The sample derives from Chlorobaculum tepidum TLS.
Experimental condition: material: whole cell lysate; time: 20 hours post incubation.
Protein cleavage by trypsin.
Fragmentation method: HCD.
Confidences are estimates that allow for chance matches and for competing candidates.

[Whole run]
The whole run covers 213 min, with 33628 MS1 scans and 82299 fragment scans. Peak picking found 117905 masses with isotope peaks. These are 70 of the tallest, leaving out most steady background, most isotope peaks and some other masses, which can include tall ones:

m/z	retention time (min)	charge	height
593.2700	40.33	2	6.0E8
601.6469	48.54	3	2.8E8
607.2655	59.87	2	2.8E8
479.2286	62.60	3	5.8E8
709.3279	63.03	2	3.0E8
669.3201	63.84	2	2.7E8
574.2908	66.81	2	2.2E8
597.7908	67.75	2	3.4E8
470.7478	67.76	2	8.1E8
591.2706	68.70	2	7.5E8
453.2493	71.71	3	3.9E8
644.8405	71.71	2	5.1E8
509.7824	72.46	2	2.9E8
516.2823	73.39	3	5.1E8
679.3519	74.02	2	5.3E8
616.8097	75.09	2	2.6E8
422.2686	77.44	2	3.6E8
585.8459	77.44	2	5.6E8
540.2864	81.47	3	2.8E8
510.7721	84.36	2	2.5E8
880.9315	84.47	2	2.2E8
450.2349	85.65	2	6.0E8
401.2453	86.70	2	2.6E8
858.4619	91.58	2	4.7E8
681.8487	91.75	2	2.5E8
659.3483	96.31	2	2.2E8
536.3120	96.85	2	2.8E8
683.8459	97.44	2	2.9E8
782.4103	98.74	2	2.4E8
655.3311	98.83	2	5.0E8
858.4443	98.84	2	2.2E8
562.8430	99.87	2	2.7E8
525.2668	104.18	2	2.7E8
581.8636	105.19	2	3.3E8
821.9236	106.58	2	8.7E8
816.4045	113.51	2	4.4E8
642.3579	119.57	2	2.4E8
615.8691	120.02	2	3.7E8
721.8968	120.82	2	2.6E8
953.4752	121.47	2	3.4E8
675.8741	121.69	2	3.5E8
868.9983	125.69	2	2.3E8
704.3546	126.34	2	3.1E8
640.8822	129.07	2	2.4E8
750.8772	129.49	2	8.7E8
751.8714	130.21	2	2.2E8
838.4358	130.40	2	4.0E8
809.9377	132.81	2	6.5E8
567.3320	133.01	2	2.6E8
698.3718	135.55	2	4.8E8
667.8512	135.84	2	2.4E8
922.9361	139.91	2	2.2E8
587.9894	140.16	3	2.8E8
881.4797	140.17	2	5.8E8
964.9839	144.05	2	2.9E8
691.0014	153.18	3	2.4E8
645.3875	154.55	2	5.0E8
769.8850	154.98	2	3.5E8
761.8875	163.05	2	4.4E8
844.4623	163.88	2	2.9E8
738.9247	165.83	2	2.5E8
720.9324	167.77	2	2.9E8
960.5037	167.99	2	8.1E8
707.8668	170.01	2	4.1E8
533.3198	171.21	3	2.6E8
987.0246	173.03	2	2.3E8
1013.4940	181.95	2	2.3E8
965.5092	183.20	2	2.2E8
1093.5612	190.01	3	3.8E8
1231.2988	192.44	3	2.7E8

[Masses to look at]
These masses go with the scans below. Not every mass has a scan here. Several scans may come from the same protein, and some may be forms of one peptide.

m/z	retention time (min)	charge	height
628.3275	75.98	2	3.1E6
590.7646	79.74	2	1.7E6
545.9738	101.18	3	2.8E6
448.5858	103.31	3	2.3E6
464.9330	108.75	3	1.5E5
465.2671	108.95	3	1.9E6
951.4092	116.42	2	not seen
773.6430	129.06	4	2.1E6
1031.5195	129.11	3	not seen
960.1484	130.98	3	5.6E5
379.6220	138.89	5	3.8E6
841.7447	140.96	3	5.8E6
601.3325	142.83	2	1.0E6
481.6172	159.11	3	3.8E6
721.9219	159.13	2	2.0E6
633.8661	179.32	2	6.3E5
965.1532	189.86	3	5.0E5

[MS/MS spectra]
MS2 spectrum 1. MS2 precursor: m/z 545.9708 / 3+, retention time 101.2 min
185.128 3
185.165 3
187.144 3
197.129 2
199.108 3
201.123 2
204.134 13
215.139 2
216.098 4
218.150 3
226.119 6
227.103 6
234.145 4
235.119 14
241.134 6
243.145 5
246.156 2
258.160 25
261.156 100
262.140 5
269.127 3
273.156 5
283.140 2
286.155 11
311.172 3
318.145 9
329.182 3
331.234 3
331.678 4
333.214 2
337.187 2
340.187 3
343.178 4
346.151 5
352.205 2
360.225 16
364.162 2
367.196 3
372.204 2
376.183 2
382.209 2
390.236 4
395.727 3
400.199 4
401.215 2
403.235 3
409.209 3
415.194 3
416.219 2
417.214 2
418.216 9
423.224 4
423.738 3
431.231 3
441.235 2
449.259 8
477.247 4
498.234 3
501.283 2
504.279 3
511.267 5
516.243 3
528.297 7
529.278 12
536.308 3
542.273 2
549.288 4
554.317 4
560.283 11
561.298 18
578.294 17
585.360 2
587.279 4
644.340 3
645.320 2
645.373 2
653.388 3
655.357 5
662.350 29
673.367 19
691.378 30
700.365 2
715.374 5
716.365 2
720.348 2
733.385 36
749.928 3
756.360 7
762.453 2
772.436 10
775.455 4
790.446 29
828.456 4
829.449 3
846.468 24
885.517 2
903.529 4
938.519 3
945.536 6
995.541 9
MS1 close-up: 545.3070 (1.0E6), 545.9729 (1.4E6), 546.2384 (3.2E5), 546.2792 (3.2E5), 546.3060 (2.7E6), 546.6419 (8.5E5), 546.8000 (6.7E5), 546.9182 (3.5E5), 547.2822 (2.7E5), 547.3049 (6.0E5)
Candidate peptides:
#1 HPEITIVLATGNKDK (90%)
Protein: dITP/XTP pyrophosphatase (CT0330, Q8KFJ6)
Fragment annotation:
LA internal: 185.128
IT-28 internal: 187.144
IT-18 internal: 197.129
PE-28 internal: 199.108
IT internal: 215.139
PE internal: 227.103
b2: 235.119
NK internal: 243.145
y2: 262.140
y6^2: 331.678
b6-18^2: 337.187
PEI internal: 340.187
b3-18: 346.151
b3: 364.162
y7^2: 367.196
y3: 390.236
b7^2: 395.727
TGNK internal: 401.215
GNKD internal: 415.194
y8^2: 423.738
PEIT internal: 441.235
b4: 477.247
y4: 504.279
PEITI internal: 554.317
b5-18: 560.283
y5: 561.298
b5: 578.294
y6-18: 644.340
y6-17: 645.320
PEITIV internal: 653.388
y6: 662.350
b6-18: 673.367
b6: 691.378
y7-18: 715.374
y7-17: 716.365
y7: 733.385
y14^2: 749.928
a7: 762.453
b7-18: 772.436
b7: 790.446
y8-18: 828.456
y8-17: 829.449
y8: 846.468
b8-18: 885.517
b8: 903.529
y9: 945.536

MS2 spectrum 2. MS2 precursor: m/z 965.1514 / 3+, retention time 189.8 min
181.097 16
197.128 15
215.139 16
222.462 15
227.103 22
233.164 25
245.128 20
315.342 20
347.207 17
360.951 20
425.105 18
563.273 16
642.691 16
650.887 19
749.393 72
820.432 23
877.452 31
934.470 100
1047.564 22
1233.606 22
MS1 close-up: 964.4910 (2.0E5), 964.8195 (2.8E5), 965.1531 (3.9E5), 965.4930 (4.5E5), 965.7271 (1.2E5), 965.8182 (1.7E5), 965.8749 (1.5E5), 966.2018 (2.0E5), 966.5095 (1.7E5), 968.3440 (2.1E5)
Candidate peptides:
#1 LDWFIALADDTGLEVDALGGAPGVYSAR as its M+1 isotope (60%)
#2 another sequence or form (40%)
Protein: dITP/XTP pyrophosphatase (CT0330, Q8KFJ6), if the peptide is right
Fragment annotation:
y7: 749.393
y8: 820.432
y9: 877.452
y10: 934.470
y11: 1047.564
y13: 1233.606

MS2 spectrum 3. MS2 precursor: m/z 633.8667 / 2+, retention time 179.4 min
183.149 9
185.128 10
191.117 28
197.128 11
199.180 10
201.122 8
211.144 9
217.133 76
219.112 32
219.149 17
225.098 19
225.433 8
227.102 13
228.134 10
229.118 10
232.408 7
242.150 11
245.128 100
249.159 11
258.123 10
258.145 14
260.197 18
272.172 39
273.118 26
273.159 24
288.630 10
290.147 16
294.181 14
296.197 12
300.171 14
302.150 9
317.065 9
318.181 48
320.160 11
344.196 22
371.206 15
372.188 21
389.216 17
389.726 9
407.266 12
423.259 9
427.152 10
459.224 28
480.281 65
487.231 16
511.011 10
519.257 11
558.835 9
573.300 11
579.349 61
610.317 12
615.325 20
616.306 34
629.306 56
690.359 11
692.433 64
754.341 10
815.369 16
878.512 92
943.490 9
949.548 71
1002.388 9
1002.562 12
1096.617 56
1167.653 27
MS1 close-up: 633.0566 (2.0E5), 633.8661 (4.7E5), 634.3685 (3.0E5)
Candidate peptides:
#1 VAFAWLVGYLK (99%)
Protein: Leucyl/phenylalanyl-tRNA--protein transferase (aat, Q8KFI0)
Fragment annotation:
y2: 260.197
AFA internal: 290.147
b3-18: 300.171
b3: 318.181
VGY internal: 320.160
b4-18: 371.206
b4: 389.216
y3: 423.259
y4: 480.281
y5: 579.349
y6: 692.433
y7: 878.512
y8: 949.548
y9: 1096.617
y10: 1167.653

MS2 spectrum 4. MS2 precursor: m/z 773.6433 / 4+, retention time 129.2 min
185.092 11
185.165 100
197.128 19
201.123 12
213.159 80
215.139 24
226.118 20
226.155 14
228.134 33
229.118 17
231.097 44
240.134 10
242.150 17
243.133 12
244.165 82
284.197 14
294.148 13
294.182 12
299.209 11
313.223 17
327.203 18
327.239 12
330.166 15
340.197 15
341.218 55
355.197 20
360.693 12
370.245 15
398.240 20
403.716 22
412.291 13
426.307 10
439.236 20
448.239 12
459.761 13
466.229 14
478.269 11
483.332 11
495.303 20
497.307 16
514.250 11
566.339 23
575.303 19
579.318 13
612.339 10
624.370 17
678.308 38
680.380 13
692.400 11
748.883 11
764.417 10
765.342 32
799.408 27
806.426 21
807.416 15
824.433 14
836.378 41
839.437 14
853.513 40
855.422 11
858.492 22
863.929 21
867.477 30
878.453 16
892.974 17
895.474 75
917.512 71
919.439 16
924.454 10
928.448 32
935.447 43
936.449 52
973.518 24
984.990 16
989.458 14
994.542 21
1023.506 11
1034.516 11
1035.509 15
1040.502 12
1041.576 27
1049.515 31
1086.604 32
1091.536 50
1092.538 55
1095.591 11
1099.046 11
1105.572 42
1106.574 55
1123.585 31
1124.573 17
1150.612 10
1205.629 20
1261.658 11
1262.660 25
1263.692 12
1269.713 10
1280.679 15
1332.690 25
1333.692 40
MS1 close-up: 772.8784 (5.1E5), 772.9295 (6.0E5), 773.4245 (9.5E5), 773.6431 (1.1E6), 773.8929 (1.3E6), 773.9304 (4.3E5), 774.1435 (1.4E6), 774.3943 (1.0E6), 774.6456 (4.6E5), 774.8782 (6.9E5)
Candidate peptides:
#1 GRLPAANGSAVEIEETTDGHIDGLITTEPK (99%)
Protein: dITP/XTP pyrophosphatase (CT0330, Q8KFJ6)
Fragment annotation:
y2-18: 226.155
y4-17^2: 229.118
PAA internal: 240.134
y2: 244.165
y3-18: 355.197
b8-17^2: 360.693
b9-18^2: 403.716
b10-18^2: 439.236
b10^2: 448.239
b5: 495.303
b6: 566.339
y5: 575.303
y11^2: 612.339
b7: 680.380
y14^2: 748.883
y15^2: 799.408
b9-18: 806.426
b9-17: 807.416
b9: 824.433
y16-17^2: 855.422
y8: 858.492
y16^2: 863.929
a10: 867.477
b10-17: 878.453
b10: 895.474
y17-18^2: 919.439
y17^2: 928.448
y9: 973.518
y18^2: 984.990
b11: 994.542
y19-18^2: 1040.502
y19^2: 1049.515
y10: 1086.604
a12: 1095.591
y20^2: 1099.046
b12-18: 1105.572
b12-18 iso1: 1106.574
b12: 1123.585
y12: 1280.679
Probable second peptide in the scan: VLAGLGVVASPDGDFK, 2+, precursor 772.92. Ions: b2 213.159, b3 284.197, y2 294.182, b4 341.218, y4 466.229, y6 678.308, y7 765.342, y8 836.378, y9 935.447, y10 1034.516, y11 1091.536

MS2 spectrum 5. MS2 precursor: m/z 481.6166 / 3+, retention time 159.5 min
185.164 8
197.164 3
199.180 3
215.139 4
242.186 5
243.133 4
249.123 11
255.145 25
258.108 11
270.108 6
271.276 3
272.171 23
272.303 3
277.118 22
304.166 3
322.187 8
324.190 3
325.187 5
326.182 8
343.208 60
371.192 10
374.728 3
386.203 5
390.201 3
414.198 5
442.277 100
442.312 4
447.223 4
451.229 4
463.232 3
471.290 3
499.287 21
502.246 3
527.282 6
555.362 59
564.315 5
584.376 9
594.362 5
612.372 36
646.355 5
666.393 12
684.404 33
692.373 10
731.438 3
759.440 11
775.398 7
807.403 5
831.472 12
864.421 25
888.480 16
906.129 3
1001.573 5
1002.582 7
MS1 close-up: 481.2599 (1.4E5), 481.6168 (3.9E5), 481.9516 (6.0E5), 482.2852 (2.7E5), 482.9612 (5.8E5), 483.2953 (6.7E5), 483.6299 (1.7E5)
Candidate peptides:
#1 LKADAIFELVAPR (99%)
Protein: dITP/XTP pyrophosphatase (CT0330, Q8KFJ6)
Fragment annotation:
EL-28 internal: 215.139
b2: 242.186
EL internal: 243.133
FE-28 internal: 249.123
y2-17: 255.145
ADA internal: 258.108
y2: 272.171
FE internal: 277.118
y3-17: 326.182
y3: 343.208
ADAI internal: 371.192
KADA internal: 386.203
IFE internal: 390.201
y4: 442.277
DAIF internal: 447.223
a5: 471.290
b5: 499.287
y5: 555.362
a6: 584.376
b6-18: 594.362
b6: 612.372
y6-18: 666.393
y6: 684.404
b7: 759.440
y7: 831.472
b8: 888.480
b9: 1001.573

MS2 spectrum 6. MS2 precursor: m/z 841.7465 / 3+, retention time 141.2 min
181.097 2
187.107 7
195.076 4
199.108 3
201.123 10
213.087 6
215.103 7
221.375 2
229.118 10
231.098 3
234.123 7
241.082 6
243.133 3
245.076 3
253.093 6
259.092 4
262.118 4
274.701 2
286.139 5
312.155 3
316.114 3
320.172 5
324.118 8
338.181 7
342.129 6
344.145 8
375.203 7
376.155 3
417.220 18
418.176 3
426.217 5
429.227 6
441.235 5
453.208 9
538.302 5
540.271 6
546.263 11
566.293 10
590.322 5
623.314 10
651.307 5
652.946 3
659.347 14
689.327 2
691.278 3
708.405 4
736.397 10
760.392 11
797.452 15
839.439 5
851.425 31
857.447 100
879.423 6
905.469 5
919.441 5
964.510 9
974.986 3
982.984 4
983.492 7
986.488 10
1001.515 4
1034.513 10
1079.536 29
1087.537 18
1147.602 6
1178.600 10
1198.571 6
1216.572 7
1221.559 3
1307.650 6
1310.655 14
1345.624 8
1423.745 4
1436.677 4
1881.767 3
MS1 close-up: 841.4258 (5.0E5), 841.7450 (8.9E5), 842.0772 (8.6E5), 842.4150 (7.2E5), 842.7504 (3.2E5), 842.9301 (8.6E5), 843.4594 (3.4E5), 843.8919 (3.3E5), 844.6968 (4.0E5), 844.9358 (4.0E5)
Candidate peptides:
#1 SLHDLGLDIDVEETEPTLEGNAR (99%)
Protein: dITP/XTP pyrophosphatase (CT0330, Q8KFJ6)
Fragment annotation:
PT-18 internal: 181.097
DV-28 internal: 187.107
PT internal: 199.108
b2: 201.123
ET-18 internal: 213.087
DV internal: 215.103
DL internal: 229.118
ET internal: 231.098
EE-18 internal: 241.082
LE internal: 243.133
HD internal: 253.093
EE internal: 259.092
DLG internal: 286.139
b3-18: 320.172
b3: 338.181
DID internal: 344.145
y4: 417.220
b8^2: 426.217
y8^2: 429.227
EPTL internal: 441.235
b4: 453.208
a5: 538.302
b10^2: 540.271
y5: 546.263
b5: 566.293
b6: 623.314
y6: 659.347
a7: 708.405
b7: 736.397
y7: 760.392
y8-18: 839.439
b8: 851.425
y8: 857.447
b9: 964.510
y9: 986.488
b10: 1079.536
y10: 1087.537
b11: 1178.600
y11-18: 1198.571
y11: 1216.572
b12: 1307.650
y12: 1345.624
b13: 1436.677

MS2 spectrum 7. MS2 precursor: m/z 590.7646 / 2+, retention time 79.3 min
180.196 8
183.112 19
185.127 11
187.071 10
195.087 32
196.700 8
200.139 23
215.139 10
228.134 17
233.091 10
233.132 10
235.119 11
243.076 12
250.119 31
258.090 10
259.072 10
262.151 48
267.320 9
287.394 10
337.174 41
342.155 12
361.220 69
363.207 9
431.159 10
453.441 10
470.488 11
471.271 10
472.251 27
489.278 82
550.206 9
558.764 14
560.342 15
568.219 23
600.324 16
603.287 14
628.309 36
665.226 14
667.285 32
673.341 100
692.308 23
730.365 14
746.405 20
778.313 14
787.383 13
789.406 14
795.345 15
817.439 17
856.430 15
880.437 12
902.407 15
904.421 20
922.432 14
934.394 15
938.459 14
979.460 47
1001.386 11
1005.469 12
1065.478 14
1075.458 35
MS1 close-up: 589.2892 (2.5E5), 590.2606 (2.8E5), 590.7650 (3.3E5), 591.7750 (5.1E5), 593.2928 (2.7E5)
Candidate peptides:
#1 HGFFPM[+15.9949]ADSR (90%)
Protein: Leucyl/phenylalanyl-tRNA--protein transferase (aat, Q8KFI0)
Fragment annotation:
b2: 195.087
y2: 262.151
b3: 342.155
precursor-64^2: 558.764
y6-64: 628.309
y6: 692.308
y9-64: 979.460

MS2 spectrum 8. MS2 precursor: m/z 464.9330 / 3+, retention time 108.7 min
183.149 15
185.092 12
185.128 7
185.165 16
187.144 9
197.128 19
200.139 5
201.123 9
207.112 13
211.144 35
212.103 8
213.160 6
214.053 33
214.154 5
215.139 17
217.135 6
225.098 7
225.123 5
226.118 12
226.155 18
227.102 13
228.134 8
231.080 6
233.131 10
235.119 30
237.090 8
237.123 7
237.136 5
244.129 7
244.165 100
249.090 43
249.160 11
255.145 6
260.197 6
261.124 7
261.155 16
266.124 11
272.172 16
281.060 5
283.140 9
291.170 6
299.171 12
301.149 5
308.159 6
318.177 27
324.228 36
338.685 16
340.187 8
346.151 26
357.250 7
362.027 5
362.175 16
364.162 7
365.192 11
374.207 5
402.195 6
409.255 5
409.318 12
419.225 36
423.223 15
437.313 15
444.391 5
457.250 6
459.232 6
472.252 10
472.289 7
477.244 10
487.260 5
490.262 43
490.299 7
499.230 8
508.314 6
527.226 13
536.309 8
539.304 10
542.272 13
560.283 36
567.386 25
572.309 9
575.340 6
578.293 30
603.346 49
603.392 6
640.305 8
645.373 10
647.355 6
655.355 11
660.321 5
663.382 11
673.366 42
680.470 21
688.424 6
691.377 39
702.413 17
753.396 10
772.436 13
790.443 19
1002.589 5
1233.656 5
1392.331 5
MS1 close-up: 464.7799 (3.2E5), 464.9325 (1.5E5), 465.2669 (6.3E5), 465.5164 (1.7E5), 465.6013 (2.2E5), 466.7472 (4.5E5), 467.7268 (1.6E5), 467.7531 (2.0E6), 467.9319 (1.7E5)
Against scan 1, this peptide measures about 243.11 Da lighter. Shared peaks include scan 1's b2, b3, b4, b5, b6 and b7. Shifted by that mass: that scan's y5 to 318.177 (y3 here), y7 to 490.262 (y5 here), y8 to 603.346 (y6 here), y9 to 702.413 (y7 here).
Candidate peptides:
#1 HPEITIVLATGNK (99%)
Protein: dITP/XTP pyrophosphatase (CT0330, Q8KFJ6)
Fragment annotation:
b2: 235.119
y5-17^2: 237.123
y2-17: 244.129
y2: 261.155
y3-17: 301.149
y3: 318.177
PEI internal: 340.187
b3-18: 346.151
b3: 364.162
y4-17: 402.195
y4: 419.225
b4-18: 459.232
y5-18: 472.252
b4: 477.244
y5: 490.262
b5-18: 560.283
b5: 578.293
y6: 603.346
a6: 663.382
b6-18: 673.366
b6: 691.377
y7: 702.413
b7-18: 772.436
b7: 790.443
Probable second peptide in the scan: TM[+15.9949]LPLIPK, 2+, precursor 464.78. Ions: y2 244.165, b2 249.090, y3 357.250, b3 362.175, y5 567.386, b5 572.309, y6 680.470

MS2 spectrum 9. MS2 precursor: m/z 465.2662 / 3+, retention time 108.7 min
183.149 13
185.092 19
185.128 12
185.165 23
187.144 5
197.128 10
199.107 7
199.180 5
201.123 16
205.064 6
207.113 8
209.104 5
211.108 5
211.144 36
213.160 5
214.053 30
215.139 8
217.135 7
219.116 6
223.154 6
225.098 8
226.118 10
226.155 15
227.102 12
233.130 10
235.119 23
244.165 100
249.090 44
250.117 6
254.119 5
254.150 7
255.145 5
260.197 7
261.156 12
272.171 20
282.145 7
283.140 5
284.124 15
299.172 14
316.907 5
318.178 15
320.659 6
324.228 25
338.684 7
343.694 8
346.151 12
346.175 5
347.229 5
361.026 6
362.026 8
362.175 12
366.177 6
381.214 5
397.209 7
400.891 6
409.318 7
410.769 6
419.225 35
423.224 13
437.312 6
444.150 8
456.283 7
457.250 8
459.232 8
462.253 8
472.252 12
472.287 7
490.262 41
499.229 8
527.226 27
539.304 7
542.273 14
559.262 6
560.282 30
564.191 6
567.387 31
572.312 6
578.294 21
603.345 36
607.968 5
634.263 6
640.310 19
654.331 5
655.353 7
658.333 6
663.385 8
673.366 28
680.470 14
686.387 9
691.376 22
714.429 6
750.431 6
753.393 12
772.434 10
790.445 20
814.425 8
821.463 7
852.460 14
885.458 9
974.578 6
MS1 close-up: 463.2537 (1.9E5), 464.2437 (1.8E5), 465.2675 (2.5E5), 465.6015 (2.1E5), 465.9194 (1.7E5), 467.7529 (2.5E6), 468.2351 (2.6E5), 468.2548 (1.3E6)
Candidate peptides:
#1 HPEITIVLATGNK as its M+1 isotope (99%)
Protein: dITP/XTP pyrophosphatase (CT0330, Q8KFJ6)
Fragment annotation:
b2: 235.119
y2: 261.156
y3: 318.178
b3-18: 346.151
y4: 419.225
b4-18: 459.232
y5-18: 472.252
y5: 490.262
b5-18: 560.282
b5: 578.294
y6: 603.345
a6: 663.385
b6-18: 673.366
b6: 691.376
b7-18: 772.434
b7: 790.445

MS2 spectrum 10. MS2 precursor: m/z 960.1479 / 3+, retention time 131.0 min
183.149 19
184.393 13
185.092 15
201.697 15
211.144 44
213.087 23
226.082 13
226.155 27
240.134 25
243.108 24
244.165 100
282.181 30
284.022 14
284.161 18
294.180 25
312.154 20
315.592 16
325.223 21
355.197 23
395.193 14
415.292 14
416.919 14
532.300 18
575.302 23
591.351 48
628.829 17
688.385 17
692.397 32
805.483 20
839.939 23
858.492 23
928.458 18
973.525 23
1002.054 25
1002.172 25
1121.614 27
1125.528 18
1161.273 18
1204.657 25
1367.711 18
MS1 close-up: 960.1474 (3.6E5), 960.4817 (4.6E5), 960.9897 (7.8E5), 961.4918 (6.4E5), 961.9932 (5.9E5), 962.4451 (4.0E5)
Relative to scan 4, the neutral mass is about 213.12 Da lighter. The peaks in common include that scan's y2, y5, y8 and y9. Moved by the same mass: that scan's b5 to 282.181 (b3 here).
Candidate peptides:
#1 LPAANGSAVEIEETTDGHIDGLITTEPK (90%)
Protein: dITP/XTP pyrophosphatase (CT0330, Q8KFJ6)
Fragment annotation:
a2: 183.149
b2: 211.144
y2-18: 226.155
PAA internal: 240.134
y2: 244.165
b3: 282.181
y3-18: 355.197
y5: 575.302
y6: 688.385
y8: 858.492
y9: 973.525
Probable second peptide in the scan: NQPDVVM[+15.9949]TTNITPSIFK, 2+, precursor 960.99. Ions: b2 243.108, y2 294.180, y5 591.351, y6 692.397, y7 805.483, y10 1121.614

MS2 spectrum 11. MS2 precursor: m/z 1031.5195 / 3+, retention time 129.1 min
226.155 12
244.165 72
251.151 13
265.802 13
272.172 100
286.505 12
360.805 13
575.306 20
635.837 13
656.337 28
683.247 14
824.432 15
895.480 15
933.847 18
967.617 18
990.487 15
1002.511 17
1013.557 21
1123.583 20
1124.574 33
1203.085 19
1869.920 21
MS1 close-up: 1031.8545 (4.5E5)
Candidate peptides:
#1 GRLPAANGSAVEIEETTDGHIDGLITTEPK as its M+1 isotope (40%)
#2 GRLPAAN[+0.9840]GSAVEIEETTDGHIDGLITTEPK (20%)
#3 another sequence or form (40%)
The 1 Da shift has two readings: isotope or deamidation.
Protein: dITP/XTP pyrophosphatase (CT0330, Q8KFJ6), if the peptide is right
Fragment annotation under the best match:
y2-18: 226.155
y2: 244.165
y5: 575.306
b9: 824.432
b10: 895.480
b12: 1123.583

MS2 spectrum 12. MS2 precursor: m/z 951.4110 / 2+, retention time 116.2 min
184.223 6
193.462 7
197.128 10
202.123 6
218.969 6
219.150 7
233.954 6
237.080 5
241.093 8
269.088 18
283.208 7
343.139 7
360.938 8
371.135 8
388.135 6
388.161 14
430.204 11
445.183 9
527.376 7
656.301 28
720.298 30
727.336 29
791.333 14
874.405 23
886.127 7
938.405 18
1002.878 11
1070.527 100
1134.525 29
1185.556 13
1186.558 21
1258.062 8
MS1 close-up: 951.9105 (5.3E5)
Candidate peptides:
#1 GNGGFGYDPVFAPEGM[+15.9949]DR (60%)
#2 another sequence or form (40%)
Protein: dITP/XTP pyrophosphatase (CT0330, Q8KFJ6), if the peptide is right
Fragment annotation:
b4-17: 269.088
y4-64: 430.204
y6-64: 656.301
y6: 720.298
y7-64: 727.336
y7: 791.333
y8-64: 874.405
y8: 938.405
y10-64: 1070.527
y10: 1134.525
y11-64: 1185.556

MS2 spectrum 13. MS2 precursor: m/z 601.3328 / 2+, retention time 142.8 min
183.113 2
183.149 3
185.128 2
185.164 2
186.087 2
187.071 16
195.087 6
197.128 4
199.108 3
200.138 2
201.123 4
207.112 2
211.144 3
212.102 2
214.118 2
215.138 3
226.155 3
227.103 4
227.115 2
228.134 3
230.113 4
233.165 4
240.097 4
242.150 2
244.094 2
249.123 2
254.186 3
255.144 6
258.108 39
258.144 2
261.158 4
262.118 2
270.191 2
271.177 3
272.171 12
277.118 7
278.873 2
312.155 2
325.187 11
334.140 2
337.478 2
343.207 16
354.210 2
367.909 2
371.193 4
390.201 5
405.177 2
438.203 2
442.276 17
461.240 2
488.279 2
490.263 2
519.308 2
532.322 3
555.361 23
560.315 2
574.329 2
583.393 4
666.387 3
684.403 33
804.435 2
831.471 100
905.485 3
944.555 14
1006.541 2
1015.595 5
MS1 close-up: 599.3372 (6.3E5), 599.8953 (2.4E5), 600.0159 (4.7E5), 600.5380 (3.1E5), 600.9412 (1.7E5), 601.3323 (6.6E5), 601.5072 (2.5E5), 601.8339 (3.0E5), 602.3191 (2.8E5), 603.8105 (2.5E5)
Relative to scan 5, this peptide measures about 241.18 Da lighter. Recurring here: that scan's y2, y3, y4, y5, y6 and y7. Moved by the same mass: that scan's b5 to 258.108 (b3 here), b6 to 371.193 (b4 here).
Candidate peptides:
#1 ADAIFELVAPR (99%)
Protein: dITP/XTP pyrophosphatase (CT0330, Q8KFJ6)
Fragment annotation:
AI internal: 185.128
b2: 187.071
a3: 230.113
IF-28 internal: 233.165
b3-18: 240.097
FE-28 internal: 249.123
y2-17: 255.144
b3: 258.108
IF internal: 261.158
y2: 272.171
FE internal: 277.118
y3: 343.207
b4: 371.193
IFE internal: 390.201
y4: 442.276
AIFE internal: 461.240
y5: 555.361
y6-18: 666.387
y6: 684.403
y7: 831.471
y8: 944.555
y9: 1015.595

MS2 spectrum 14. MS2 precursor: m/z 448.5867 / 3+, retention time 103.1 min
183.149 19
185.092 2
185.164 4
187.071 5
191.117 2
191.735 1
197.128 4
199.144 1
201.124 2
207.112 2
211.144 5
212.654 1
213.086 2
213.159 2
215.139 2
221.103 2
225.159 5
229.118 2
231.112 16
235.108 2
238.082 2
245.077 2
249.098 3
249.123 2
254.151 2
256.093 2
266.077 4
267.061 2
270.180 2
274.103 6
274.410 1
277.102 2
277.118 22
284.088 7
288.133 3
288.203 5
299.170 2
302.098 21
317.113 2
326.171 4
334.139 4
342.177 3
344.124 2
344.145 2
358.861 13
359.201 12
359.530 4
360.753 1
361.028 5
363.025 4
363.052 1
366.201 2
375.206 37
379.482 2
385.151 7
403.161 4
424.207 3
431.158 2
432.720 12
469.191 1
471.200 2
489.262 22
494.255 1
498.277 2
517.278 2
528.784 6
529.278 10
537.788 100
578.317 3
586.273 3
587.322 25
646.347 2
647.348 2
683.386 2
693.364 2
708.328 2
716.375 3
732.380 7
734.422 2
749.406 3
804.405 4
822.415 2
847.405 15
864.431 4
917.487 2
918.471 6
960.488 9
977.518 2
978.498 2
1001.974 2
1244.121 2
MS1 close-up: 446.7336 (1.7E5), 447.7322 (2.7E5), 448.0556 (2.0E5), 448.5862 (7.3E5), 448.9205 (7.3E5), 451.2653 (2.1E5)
Candidate peptides:
#1 AVVPLDSFRPSR (99%)
Protein: Leucyl/phenylalanyl-tRNA--protein transferase (aat, Q8KFI0)
Fragment annotation:
PL-28 internal: 183.149
PS internal: 185.092
VP internal: 197.128
VV internal: 199.144
LD-28 internal: 201.124
SF-28 internal: 207.112
PL internal: 211.144
LD internal: 229.118
SF internal: 235.108
b3: 270.180
PLD internal: 326.171
y3-17: 342.177
y9^3: 358.861
y3: 359.201
y6-18^2: 366.201
y6^2: 375.206
y7-17^2: 424.207
y7^2: 432.720
y8^2: 489.262
y4-17: 498.277
y9-18^2: 528.784
y9-17^2: 529.278
y9^2: 537.788
y10-18^2: 578.317
y10^2: 587.322
PLDSFR internal: 716.375
y6-17: 732.380
y6: 749.406
y7-17: 847.405
y7: 864.431
y8-17: 960.488
y8: 977.518

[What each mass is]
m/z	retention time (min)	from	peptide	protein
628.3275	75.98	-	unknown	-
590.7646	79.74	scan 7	HGFFPM[+15.9949]ADSR	aat
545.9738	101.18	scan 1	HPEITIVLATGNKDK	CT0330
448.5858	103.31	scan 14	AVVPLDSFRPSR	aat
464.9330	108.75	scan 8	HPEITIVLATGNK	CT0330
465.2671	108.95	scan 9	HPEITIVLATGNK as its M+1 isotope	CT0330
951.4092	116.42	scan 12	GNGGFGYDPVFAPEGM[+15.9949]DR (uncertain)	CT0330, if the peptide is right
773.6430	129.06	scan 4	GRLPAANGSAVEIEETTDGHIDGLITTEPK	CT0330
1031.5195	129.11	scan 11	GRLPAANGSAVEIEETTDGHIDGLITTEPK as its M+1 isotope (only a guess)	CT0330, if the peptide is right
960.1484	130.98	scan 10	LPAANGSAVEIEETTDGHIDGLITTEPK	CT0330
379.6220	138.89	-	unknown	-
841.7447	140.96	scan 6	SLHDLGLDIDVEETEPTLEGNAR	CT0330
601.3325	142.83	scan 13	ADAIFELVAPR	CT0330
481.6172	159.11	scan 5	LKADAIFELVAPR	CT0330
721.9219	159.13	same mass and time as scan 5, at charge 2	LKADAIFELVAPR	CT0330
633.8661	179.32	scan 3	VAFAWLVGYLK	aat
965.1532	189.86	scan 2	LDWFIALADDTGLEVDALGGAPGVYSAR as its M+1 isotope (uncertain)	CT0330, if the peptide is right

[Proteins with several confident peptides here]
- Scans 1, 4, 5, 6, 8, 9, 10 and 13: 7 peptides of dITP/XTP pyrophosphatase (CT0330, Q8KFJ6). These scans cover residues 5-19, 38-73 and 142-171 of its 226 residues. Scans 2, 11 and 12 may belong here too.
- Scans 3, 7 and 14: 3 peptides of Leucyl/phenylalanyl-tRNA--protein transferase (aat, Q8KFI0). These scans cover residues 13-22, 35-46 and 140-150 of its 194 residues.